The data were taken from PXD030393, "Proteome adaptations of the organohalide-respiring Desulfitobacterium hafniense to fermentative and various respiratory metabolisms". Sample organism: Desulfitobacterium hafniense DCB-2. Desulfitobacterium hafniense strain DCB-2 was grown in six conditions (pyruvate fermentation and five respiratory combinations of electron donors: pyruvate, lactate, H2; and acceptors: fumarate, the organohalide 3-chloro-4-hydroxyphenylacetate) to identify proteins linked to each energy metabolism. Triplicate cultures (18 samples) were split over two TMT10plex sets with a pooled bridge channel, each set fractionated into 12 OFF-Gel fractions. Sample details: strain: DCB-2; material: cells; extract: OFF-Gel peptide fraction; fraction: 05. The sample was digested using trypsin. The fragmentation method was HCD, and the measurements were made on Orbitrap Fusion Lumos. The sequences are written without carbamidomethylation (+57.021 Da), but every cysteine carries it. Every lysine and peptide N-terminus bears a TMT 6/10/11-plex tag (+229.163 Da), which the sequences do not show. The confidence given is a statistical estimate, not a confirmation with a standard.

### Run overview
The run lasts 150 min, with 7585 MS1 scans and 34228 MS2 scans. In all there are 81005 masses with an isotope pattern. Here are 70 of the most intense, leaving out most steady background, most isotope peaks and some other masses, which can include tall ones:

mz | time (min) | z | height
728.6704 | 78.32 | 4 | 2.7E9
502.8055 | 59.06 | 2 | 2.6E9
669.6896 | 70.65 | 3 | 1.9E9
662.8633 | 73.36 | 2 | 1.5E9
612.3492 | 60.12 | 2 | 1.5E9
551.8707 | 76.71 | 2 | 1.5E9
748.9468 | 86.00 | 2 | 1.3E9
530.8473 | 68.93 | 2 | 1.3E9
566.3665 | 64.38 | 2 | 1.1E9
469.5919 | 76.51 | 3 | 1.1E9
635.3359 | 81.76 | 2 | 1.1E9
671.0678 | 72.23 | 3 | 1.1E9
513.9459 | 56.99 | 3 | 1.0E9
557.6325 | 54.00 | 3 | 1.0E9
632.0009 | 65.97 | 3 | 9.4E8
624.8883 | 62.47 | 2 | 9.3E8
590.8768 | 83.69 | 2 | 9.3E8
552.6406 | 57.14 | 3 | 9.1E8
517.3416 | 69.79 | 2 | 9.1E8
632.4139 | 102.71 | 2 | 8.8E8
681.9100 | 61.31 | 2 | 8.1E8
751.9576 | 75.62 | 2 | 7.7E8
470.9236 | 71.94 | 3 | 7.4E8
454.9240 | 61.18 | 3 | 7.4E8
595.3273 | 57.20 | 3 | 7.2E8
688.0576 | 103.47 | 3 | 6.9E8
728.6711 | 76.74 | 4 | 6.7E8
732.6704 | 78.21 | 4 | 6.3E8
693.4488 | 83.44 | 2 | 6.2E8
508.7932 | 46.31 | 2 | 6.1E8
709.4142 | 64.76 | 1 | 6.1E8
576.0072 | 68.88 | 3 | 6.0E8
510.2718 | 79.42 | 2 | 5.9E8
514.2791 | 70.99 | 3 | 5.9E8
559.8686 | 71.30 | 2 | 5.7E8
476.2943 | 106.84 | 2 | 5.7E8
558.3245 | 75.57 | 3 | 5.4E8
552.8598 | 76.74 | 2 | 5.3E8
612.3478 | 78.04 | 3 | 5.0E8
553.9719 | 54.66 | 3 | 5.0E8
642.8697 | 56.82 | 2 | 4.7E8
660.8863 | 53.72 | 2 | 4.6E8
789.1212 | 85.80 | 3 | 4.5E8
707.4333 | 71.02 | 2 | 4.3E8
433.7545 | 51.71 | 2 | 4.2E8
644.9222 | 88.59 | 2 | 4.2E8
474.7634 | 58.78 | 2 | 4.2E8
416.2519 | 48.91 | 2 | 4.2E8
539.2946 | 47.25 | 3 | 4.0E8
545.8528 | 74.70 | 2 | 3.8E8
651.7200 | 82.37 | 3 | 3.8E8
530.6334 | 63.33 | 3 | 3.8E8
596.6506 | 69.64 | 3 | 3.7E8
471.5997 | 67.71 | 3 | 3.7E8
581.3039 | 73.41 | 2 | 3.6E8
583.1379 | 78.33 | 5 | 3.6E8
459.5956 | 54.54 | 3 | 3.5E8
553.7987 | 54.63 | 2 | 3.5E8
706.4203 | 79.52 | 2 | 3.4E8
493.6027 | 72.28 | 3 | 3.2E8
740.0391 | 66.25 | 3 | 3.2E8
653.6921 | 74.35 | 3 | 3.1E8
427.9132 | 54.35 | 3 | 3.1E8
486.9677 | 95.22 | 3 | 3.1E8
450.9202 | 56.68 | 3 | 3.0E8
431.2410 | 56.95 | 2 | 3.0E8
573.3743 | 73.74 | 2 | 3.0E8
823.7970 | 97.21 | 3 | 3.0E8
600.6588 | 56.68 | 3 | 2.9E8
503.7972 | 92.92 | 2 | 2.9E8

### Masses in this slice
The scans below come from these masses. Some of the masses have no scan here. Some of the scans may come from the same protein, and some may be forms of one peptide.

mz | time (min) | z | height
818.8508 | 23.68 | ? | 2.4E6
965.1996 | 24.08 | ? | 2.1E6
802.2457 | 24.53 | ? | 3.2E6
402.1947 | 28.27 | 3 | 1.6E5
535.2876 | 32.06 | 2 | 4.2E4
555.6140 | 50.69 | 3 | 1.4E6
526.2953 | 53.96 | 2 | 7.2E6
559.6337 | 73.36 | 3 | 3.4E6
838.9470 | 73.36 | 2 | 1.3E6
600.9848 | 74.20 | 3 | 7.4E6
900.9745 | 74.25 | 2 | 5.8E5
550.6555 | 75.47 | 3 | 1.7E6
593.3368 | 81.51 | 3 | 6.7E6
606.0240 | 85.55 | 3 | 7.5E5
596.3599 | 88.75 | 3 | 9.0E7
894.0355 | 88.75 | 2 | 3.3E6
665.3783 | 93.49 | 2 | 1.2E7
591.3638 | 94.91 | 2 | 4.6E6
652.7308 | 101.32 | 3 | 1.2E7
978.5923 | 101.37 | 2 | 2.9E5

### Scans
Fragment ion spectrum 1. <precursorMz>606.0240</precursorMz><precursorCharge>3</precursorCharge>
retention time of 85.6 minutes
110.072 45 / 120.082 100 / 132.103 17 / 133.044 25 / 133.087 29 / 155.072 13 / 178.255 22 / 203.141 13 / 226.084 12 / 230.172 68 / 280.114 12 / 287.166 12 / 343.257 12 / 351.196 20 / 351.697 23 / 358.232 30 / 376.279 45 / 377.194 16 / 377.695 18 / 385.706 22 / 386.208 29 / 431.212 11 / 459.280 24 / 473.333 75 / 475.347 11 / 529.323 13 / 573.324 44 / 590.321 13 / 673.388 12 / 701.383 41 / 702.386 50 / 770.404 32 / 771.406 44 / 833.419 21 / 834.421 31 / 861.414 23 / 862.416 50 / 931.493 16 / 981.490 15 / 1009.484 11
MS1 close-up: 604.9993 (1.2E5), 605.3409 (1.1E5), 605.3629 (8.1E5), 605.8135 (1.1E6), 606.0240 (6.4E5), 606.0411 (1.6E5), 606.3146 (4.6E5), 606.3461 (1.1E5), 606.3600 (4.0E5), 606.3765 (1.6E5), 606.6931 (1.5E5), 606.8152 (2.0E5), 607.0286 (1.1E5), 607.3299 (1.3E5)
Peak annotations:
- 133.044: imm(C(cam))
- 230.172: whole tag
- 376.279: y1+
- 473.333: y2+
- 590.321: b3+
- 931.493: b7+
Rank 1: TCVIGNGVVVDPK - very likely
From: Adenylosuccinate synthetase (purA, B8G0I5)

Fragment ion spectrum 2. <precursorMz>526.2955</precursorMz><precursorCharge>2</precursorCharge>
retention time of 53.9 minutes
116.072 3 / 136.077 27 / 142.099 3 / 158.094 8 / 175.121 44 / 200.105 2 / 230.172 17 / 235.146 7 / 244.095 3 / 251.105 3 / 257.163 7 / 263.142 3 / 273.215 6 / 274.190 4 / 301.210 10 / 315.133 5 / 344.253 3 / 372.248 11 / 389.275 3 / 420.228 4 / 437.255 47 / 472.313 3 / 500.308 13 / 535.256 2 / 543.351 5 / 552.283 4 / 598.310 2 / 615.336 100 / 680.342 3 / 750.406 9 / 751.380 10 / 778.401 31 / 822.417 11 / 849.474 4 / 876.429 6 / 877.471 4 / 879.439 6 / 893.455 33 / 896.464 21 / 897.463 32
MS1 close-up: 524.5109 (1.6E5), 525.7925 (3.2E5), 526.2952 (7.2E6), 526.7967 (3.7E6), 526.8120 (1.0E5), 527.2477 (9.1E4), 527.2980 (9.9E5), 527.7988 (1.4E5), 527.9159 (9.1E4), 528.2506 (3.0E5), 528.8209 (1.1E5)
Peak annotations:
- 136.077: imm(Y)
- 158.094: y1-NH3+
- 175.121: y1+
- 200.105: int(AQ)
- 230.172: whole tag
- 235.146: int(YV-CO)
- 244.095: int(QD)
- 257.163: y2-NH3+
- 263.142: int(YV)
- 273.215: a1+
- 274.190: y2+
- 301.210: b1+
- 315.133: int(AQD)
- 344.253: a2+
- 372.248: b2+
- 420.228: y3-NH3+
- 437.255: y3+
- 472.313: a3+
- 500.308: b3+
- 535.256: y4-NH3+
- 552.283: y4+
- 598.310: b4-NH3+
- 615.336: b4+
- 680.342: y5+
- 750.406: a5+
- 751.380: y6+
- 778.401: b5+
- 849.474: a6+
- 877.471: b6+
Rank 1: AAQDYVR - near certain
From: Adenylosuccinate synthetase (purA, B8G0I5)

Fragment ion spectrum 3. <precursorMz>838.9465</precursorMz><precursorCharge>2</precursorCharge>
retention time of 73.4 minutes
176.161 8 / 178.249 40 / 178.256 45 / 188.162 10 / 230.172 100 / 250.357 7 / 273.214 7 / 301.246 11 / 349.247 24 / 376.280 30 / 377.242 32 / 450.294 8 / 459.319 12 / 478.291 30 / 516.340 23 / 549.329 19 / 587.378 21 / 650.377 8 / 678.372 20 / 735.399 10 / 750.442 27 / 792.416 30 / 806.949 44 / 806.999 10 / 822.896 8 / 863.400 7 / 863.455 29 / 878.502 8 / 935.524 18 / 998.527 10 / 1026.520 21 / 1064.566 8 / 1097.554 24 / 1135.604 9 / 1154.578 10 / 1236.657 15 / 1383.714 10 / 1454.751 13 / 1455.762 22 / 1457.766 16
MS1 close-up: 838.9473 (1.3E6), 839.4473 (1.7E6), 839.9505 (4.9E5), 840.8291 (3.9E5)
Peak annotations:
- 230.172: whole tag
- 349.247: a1+
- 376.280: y1+
- 377.242: b1+
- 450.294: a2+
- 459.319: y2-CH4SO+
- 478.291: b2+
- 516.340: y3-CH4SO+
- 549.329: b3+
- 587.378: y4-CH4SO+
- 650.377: a4+
- 678.372: b4+
- 735.399: b5+
- 750.442: y5-CH4SO+
- 792.416: b6+
- 806.949: precursor-CH4SO++
- 863.455: b7+
- 878.502: y7-CH4SO+
- 935.524: y8-CH4SO+
- 998.527: a8+
- 1026.520: b8+
- 1064.566: y9-CH4SO+
- 1097.554: b9+
- 1135.604: y10-CH4SO+
- 1154.578: b10+
- 1236.657: y11-CH4SO+
Rank 1: FTAEGGAYAGM[+15.9949]K - near certain
From: Isoleucine--tRNA ligase (ileS, B8FT35)

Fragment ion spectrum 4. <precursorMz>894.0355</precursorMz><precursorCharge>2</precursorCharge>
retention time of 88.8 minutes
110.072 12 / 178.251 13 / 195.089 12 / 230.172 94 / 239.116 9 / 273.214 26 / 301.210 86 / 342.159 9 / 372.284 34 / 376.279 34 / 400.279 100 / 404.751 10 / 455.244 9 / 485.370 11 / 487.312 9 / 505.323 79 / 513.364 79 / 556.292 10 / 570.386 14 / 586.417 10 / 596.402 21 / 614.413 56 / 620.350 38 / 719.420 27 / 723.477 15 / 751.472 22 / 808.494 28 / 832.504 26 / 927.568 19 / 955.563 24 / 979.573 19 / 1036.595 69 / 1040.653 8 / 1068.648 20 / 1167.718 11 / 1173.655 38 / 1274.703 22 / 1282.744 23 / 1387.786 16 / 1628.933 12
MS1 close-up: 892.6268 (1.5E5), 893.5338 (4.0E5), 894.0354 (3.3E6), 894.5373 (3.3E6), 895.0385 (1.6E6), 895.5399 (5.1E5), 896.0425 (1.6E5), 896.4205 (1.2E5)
Peak annotations:
- 110.072: imm(H)
- 195.089: int(HG)
- 230.172: whole tag
- 239.116: int(TH)
- 273.214: a1+
- 301.210: b1+
- 342.159: int(HGF)
- 372.284: a2+
- 376.279: y1+
- 400.279: b2+
- 404.751: b6++
- 455.244: int(HGFL)
- 485.370: a3+
- 487.312: y2-H2O+
- 505.323: y2+
- 513.364: b3+
- 586.417: a4+
- 596.402: b4-H2O+
- 614.413: b4+
- 620.350: y3+
- 719.420: y4+
- 723.477: a5+
- 751.472: b5+
- 808.494: b6+
- 832.504: y5+
- 927.568: a7+
- 955.563: b7+
- 979.573: y6+
- 1036.595: y7+
- 1040.653: a8+
- 1068.648: b8+
- 1167.718: b9+
- 1173.655: y8+
- 1274.703: y9+
- 1282.744: b10+
- 1387.786: y10+
Rank 1: AVLTHGFLVDEK - near certain
From: Isoleucine--tRNA ligase (ileS, B8FT35)

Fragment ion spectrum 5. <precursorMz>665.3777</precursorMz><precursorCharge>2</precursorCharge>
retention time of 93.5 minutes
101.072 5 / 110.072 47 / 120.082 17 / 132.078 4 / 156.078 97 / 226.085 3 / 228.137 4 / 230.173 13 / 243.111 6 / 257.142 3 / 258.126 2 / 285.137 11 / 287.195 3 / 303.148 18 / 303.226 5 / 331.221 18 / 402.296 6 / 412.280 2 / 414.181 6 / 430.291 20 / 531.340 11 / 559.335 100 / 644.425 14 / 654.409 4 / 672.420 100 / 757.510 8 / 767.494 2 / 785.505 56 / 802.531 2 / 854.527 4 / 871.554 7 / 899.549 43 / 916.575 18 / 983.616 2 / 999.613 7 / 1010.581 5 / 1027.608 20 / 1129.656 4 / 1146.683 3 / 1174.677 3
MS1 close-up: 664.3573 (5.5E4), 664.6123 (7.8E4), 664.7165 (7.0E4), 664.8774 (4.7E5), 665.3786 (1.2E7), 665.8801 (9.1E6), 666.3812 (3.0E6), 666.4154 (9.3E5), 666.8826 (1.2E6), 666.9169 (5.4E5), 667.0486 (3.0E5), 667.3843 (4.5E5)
Peak annotations:
- 101.072: imm(Q)
- 110.072: imm(H)
- 120.082: imm(F)
- 156.078: y1+
- 228.137: int(LN)
- 230.173: whole tag
- 243.111: int(NQ)
- 285.137: y2-H2O+
- 303.148: y2+
- 303.226: a1+
- 331.221: b1+
- 402.296: a2+
- 412.280: b2-H2O+
- 414.181: y3-NH3+
- 430.291: b2+
- 531.340: a3+
- 559.335: b3+
- 644.425: a4+
- 654.409: b4-H2O+
- 672.420: b4+
- 757.510: a5+
- 767.494: b5-H2O+
- 785.505: b5+
- 871.554: a6+
- 899.549: b6+
- 999.613: a7+
- 1010.581: b7-NH3+
- 1027.608: b7+
- 1146.683: a8+
- 1174.677: b8+
Rank 1: TVELLNQFH - near certain
From: Chain A, iron Centre cytochrome c protein (Dhaf_3269, B8G2D7)

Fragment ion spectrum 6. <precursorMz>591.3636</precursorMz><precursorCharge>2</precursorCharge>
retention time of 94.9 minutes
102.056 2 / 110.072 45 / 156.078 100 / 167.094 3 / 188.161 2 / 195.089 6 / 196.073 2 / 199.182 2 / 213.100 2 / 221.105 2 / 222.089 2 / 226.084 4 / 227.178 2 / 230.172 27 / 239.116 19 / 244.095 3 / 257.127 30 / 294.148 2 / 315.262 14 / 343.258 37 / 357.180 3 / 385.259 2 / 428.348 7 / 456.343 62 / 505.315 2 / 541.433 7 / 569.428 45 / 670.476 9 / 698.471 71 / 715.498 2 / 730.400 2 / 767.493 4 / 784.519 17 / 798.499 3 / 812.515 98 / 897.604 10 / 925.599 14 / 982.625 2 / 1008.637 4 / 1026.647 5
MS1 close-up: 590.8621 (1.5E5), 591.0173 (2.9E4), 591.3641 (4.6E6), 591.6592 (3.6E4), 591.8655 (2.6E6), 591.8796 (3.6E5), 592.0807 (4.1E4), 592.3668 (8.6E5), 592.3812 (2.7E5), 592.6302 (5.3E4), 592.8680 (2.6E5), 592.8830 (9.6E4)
Peak annotations:
- 102.056: imm(E)
- 110.072: imm(H)
- 156.078: y1+
- 199.182: int(LL-CO)
- 227.178: int(LL)
- 230.172: whole tag
- 239.116: y2-H2O+
- 257.127: y2+
- 315.262: a1+
- 343.258: b1+
- 357.180: int(EQV)
- 784.519: a5+
- 812.515: b5+
- 897.604: a6+
- 925.599: b6+
- 1008.637: b7-H2O+
- 1026.647: b7+
Rank 1: LEQVLLTH - very likely
From: Beta-lactamase domain protein (Dhaf_4526, B8FWM9)

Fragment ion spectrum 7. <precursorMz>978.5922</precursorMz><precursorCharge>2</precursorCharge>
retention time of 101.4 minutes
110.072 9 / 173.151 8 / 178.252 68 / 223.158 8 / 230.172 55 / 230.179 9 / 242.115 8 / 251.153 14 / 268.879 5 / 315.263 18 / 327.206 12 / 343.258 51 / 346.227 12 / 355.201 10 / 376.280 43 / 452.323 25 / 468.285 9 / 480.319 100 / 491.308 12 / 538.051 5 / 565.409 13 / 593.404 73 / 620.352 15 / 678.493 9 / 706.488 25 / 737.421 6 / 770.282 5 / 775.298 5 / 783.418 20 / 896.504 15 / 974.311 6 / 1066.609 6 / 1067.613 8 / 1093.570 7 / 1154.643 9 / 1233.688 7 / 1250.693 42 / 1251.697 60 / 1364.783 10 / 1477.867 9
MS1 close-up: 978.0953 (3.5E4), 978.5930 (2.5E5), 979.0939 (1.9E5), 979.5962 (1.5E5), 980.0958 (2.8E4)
Peak annotations:
- 110.072: imm(H)
- 223.158: int(HL-CO)
- 230.172: whole tag
- 242.115: int(PSG)
- 251.153: int(HL)
- 315.263: a1+
- 343.258: b1+
- 355.201: int(IPSG)
- 376.280: y1+
- 452.323: a2+
- 468.285: int(PSGIL)
- 480.319: b2+
- 491.308: y2+
- 565.409: a3+
- 593.404: b3+
- 620.352: y3+
- 678.493: a4+
- 706.488: b4+
- 783.418: y4+
- 896.504: y5+
- 1066.609: y7+
- 1067.613: y7+ 13C
- 1250.693: y9+
- 1251.697: y9+ 13C
Rank 1: LHLIPSGILYEDK - near certain
From: Adenylosuccinate synthetase (purA, B8G0I5)

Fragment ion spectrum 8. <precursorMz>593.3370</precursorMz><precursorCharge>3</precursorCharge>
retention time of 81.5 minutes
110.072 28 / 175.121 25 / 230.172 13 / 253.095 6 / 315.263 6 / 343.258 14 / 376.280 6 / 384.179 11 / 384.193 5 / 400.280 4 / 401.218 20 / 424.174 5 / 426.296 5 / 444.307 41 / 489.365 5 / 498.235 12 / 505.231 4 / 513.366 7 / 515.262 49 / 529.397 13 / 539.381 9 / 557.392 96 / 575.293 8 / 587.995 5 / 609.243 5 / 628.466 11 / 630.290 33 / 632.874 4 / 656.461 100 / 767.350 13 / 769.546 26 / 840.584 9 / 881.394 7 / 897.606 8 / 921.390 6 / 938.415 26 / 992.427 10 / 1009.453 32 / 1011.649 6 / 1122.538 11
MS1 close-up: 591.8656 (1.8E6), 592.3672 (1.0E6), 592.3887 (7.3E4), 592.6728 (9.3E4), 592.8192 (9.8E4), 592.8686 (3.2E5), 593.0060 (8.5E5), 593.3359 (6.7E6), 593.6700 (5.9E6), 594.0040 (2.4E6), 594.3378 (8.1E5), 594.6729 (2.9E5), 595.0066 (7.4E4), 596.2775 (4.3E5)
Peak annotations:
- 110.072: imm(H)
- 175.121: y1+
- 230.172: whole tag
- 253.095: int(HD)
- 315.263: a1+
- 343.258: b1+
- 384.179: y6++
- 384.193: y3-NH3+
- 401.218: y3+
- 426.296: b2-H2O+
- 444.307: b2+
- 498.235: y4-NH3+
- 505.231: y9++
- 515.262: y4+
- 529.397: a3+
- 539.381: b3-H2O+
- 557.392: b3+
- 628.466: a4+
- 630.290: y5+
- 656.461: b4+
- 767.350: y6+
- 769.546: b5+
- 840.584: b6+
- 881.394: y7+
- 897.606: b7+
- 921.390: y8-NH3+
- 938.415: y8+
- 992.427: y9-NH3+
- 1009.453: y9+
- 1011.649: b8+
- 1122.538: y10+
Rank 1: LTLVIAGNHDNPER - near certain
From: Nuclease SbcCD subunit D (sbcD, B8FW37)

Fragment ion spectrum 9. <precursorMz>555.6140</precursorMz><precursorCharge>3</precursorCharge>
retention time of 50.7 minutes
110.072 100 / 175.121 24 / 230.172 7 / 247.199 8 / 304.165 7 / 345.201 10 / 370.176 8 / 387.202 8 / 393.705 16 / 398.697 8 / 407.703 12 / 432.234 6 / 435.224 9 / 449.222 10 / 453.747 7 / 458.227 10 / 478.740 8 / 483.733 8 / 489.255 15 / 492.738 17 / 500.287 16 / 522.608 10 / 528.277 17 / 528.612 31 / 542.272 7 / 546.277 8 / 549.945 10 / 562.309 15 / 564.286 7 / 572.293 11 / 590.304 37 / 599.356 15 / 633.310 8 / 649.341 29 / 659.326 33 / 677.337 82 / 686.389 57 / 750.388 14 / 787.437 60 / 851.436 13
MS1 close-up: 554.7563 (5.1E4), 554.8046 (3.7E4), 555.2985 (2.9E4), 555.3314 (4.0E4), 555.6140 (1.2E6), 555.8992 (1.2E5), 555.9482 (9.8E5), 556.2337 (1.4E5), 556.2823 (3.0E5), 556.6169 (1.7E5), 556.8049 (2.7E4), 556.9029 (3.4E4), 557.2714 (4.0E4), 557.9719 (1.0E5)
Peak annotations:
- 110.072: imm(H)
- 175.121: y1+
- 230.172: whole tag
- 304.165: y2+
- 345.201: b1+
- 387.202: y3-CH4SO+
- 398.697: b6-H2O++
- 407.703: b6++
- 432.234: b2+
- 449.222: b7-H2O++
- 458.227: b7++
- 489.255: b3+
- 492.738: b8-H2O++
- 500.287: y4-CH4SO+
- 542.272: b9-H2O++
- 546.277: y4-H2O+
- 562.309: a4+
- 564.286: y4+
- 572.293: b4-H2O+
- 590.304: b4+
- 599.356: y5-CH4SO+
- 649.341: a5+
- 659.326: b5-H2O+
- 677.337: b5+
- 686.389: y6-CH4SO+
- 750.388: y6+
- 787.437: y7-CH4SO+
- 851.436: y7+
Rank 1: DSGTSHTSVLM[+15.9949]ER - near certain
From: Isoleucine--tRNA ligase (ileS, B8FT35)

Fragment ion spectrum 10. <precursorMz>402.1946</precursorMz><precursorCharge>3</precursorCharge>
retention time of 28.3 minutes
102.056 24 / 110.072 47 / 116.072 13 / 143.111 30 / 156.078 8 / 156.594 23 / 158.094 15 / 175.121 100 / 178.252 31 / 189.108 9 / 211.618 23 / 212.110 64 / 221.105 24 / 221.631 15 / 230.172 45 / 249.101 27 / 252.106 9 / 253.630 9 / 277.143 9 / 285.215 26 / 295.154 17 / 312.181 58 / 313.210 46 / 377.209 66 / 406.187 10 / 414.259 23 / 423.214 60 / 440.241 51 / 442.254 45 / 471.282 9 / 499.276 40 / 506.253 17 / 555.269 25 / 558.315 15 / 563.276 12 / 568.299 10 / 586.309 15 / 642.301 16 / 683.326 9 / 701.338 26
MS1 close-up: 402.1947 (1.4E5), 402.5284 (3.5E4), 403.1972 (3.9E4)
Peak annotations:
- 102.056: imm(E)
- 110.072: imm(H)
- 156.594: y2++
- 158.094: y1-NH3+
- 175.121: y1+
- 212.110: y3-NH3++
- 230.172: whole tag
- 295.154: y2-NH3+
- 312.181: y2+
- 377.209: b1+
- 423.214: y3-NH3+
- 440.241: y3+
- 442.254: b2-CH4SO+
- 499.276: b3-CH4SO+
- 506.253: b2+
- 555.269: y4+
- 563.276: b3+
- 586.309: b4-CH4SO+
- 642.301: y5+
- 701.338: b5-CH4SO+
Rank 1: M[+15.9949]EGSDQHR - near certain
From: Isoleucine--tRNA ligase (ileS, B8FT35)

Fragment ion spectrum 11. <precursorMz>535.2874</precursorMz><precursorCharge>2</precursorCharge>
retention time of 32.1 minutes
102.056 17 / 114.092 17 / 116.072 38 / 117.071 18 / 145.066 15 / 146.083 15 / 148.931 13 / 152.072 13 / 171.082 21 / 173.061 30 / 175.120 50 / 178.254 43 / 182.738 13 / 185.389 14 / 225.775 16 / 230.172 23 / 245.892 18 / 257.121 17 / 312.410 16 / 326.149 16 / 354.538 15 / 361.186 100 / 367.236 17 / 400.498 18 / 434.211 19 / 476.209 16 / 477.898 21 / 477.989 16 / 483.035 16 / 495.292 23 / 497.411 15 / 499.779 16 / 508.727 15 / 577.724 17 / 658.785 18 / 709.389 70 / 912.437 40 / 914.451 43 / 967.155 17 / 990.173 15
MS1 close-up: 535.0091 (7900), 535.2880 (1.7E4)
Peak annotations:
- 102.056: imm(E)
- 175.120: y1+
- 230.172: whole tag
- 361.186: y3+
- 367.236: b1+
- 476.209: y4+
- 495.292: b2+
- 709.389: b4+
Rank 1: HQVDGER - near certain
From: bis(5'-nucleosyl)-tetraphosphatase (symmetrical) (Dhaf_4330, B8FUR5)

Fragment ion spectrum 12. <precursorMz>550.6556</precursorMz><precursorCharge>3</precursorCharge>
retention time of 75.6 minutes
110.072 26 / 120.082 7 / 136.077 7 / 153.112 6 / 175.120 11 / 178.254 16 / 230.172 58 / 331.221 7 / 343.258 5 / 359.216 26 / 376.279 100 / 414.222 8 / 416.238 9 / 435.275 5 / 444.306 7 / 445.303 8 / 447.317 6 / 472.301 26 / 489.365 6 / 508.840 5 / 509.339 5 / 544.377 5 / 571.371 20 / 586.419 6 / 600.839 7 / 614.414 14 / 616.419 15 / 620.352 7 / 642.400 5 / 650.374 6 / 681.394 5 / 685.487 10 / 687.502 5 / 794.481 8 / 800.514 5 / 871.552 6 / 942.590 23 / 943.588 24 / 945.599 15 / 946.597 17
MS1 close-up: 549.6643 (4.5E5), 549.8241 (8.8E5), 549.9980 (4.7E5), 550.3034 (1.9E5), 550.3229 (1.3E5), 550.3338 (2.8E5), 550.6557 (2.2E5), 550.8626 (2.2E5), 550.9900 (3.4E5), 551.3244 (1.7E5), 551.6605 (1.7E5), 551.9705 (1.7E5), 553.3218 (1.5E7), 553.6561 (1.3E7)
Peak annotations: none
Rank 1: unknown

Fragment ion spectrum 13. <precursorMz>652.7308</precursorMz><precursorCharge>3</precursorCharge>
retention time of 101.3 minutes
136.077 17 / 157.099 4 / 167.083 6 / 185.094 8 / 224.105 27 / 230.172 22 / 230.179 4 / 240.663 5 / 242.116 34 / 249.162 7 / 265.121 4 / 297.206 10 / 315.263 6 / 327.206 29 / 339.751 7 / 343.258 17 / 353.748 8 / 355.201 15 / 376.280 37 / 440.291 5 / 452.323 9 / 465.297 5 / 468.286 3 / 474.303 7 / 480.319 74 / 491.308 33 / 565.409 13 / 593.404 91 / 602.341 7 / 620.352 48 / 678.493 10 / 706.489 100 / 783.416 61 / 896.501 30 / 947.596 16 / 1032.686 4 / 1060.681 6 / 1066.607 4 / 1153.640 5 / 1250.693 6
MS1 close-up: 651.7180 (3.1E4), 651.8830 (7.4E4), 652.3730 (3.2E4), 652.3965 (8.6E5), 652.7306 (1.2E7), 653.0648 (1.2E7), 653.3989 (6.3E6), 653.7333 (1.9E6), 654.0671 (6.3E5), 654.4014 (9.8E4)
The same neutral mass as scan 7, at another charge and at about the same time. Shared peaks include scan 7's b4+, y1+, y2+, y3+, y4+, y5+, y7+ and y9+.
Peak annotations:
- 136.077: imm(Y)
- 157.099: int(PS-CO)
- 167.083: int(PS-H2O)
- 185.094: int(PS)
- 224.105: int(PSG-H2O)
- 230.172: whole tag
- 240.663: b2++
- 242.116: int(PSG)
- 297.206: b3++
- 315.263: a1+
- 343.258: b1+
- 353.748: b4++
- 355.201: int(IPSG)
- 376.280: y1+
- 452.323: a2+
- 465.297: b7-H2O++
- 468.286: int(PSGIL)
- 474.303: b7++
- 480.319: b2+
- 491.308: y2+
- 565.409: a3+
- 593.404: b3+
- 602.341: y3-H2O+
- 620.352: y3+
- 678.493: a4+
- 706.489: b4+
- 783.416: y4+
- 896.501: y5+
- 947.596: b7+
- 1032.686: a8+
- 1060.681: b8+
- 1066.607: y7+
- 1153.640: y8+
- 1250.693: y9+
Rank 1: LHLIPSGILYEDK - near certain
From: Adenylosuccinate synthetase (purA, B8G0I5)

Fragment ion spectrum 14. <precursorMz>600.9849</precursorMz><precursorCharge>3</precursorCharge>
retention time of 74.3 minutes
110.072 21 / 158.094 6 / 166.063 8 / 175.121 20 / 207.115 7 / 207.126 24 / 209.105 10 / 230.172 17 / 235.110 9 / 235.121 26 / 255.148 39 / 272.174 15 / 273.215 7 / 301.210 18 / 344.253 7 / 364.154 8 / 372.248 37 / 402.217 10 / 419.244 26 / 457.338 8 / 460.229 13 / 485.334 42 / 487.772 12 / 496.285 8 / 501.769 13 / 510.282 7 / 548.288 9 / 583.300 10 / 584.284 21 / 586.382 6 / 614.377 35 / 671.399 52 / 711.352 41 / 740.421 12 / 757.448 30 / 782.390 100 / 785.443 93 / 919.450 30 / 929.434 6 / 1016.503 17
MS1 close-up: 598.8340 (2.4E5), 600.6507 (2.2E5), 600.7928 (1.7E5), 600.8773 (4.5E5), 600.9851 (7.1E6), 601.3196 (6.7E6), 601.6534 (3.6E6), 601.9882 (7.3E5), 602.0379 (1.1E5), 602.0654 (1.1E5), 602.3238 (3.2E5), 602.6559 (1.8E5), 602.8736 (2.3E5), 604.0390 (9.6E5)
Peak annotations:
- 110.072: imm(H)
- 158.094: y1-NH3+
- 175.121: y1+
- 207.115: int(AY-CO)
- 207.126: int(PH-CO)
- 209.105: int(HA)
- 230.172: whole tag
- 235.110: int(AY)
- 235.121: int(PH)
- 255.148: y2-NH3+
- 272.174: y2+
- 273.215: a1+
- 301.210: b1+
- 344.253: a2+
- 364.154: int(AYE)
- 372.248: b2+
- 402.217: y3-NH3+
- 419.244: y3+
- 457.338: a3+
- 460.229: y7++
- 485.334: b3+
- 501.769: b8-NH3++
- 510.282: b8++
- 548.288: y4+
- 586.382: a4+
- 614.377: b4+
- 671.399: b5+
- 711.352: y5+
- 757.448: a6+
- 782.390: y6+
- 785.443: b6+
- 919.450: y7+
- 1016.503: y8+
Rank 1: AALEGNPHAYEFPR - near certain
From: tRNA N6-adenosine threonylcarbamoyltransferase (tsaD, Q24QC9)

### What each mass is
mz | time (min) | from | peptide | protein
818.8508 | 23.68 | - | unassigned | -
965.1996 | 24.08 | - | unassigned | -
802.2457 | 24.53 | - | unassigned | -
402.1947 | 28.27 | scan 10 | M[+15.9949]EGSDQHR | ileS
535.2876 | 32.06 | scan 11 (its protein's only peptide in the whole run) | HQVDGER | bis(5'-nucleosyl)-tetraphosphatase (symmetrical) (B8FUR5) (rests on one peptide)
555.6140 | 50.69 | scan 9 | DSGTSHTSVLM[+15.9949]ER | ileS
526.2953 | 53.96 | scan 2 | AAQDYVR | purA
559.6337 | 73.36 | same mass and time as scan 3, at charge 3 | FTAEGGAYAGM[+15.9949]K | ileS
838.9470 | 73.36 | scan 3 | FTAEGGAYAGM[+15.9949]K | ileS
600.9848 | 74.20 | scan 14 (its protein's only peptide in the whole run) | AALEGNPHAYEFPR | tsaD (rests on one peptide)
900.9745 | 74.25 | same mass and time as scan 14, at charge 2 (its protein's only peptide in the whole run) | AALEGNPHAYEFPR | tsaD (rests on one peptide)
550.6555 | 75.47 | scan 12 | unassigned | -
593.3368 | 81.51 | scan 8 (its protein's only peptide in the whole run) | LTLVIAGNHDNPER | sbcD (rests on one peptide)
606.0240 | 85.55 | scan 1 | TCVIGNGVVVDPK | purA
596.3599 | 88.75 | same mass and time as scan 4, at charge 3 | AVLTHGFLVDEK | ileS
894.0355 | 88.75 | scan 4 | AVLTHGFLVDEK | ileS
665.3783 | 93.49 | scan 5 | TVELLNQFH | Chain A, iron Centre cytochrome c protein (B8G2D7)
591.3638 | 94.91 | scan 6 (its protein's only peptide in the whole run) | LEQVLLTH | Beta-lactamase domain protein (B8FWM9) (rests on one peptide)
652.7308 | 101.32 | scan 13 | LHLIPSGILYEDK | purA
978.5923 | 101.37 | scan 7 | LHLIPSGILYEDK | purA

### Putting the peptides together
- Scans 1, 2, 7 and 13: 3 peptides of Adenylosuccinate synthetase (purA, B8G0I5). These scans cover residues 52-77 and 392-398 of its 427 residues.
- Scans 3, 4, 9 and 10: 4 peptides of Isoleucine--tRNA ligase (ileS, B8FT35). These scans cover residues 354-365, 529-541, 552-559 and 580-591 of its 922 residues.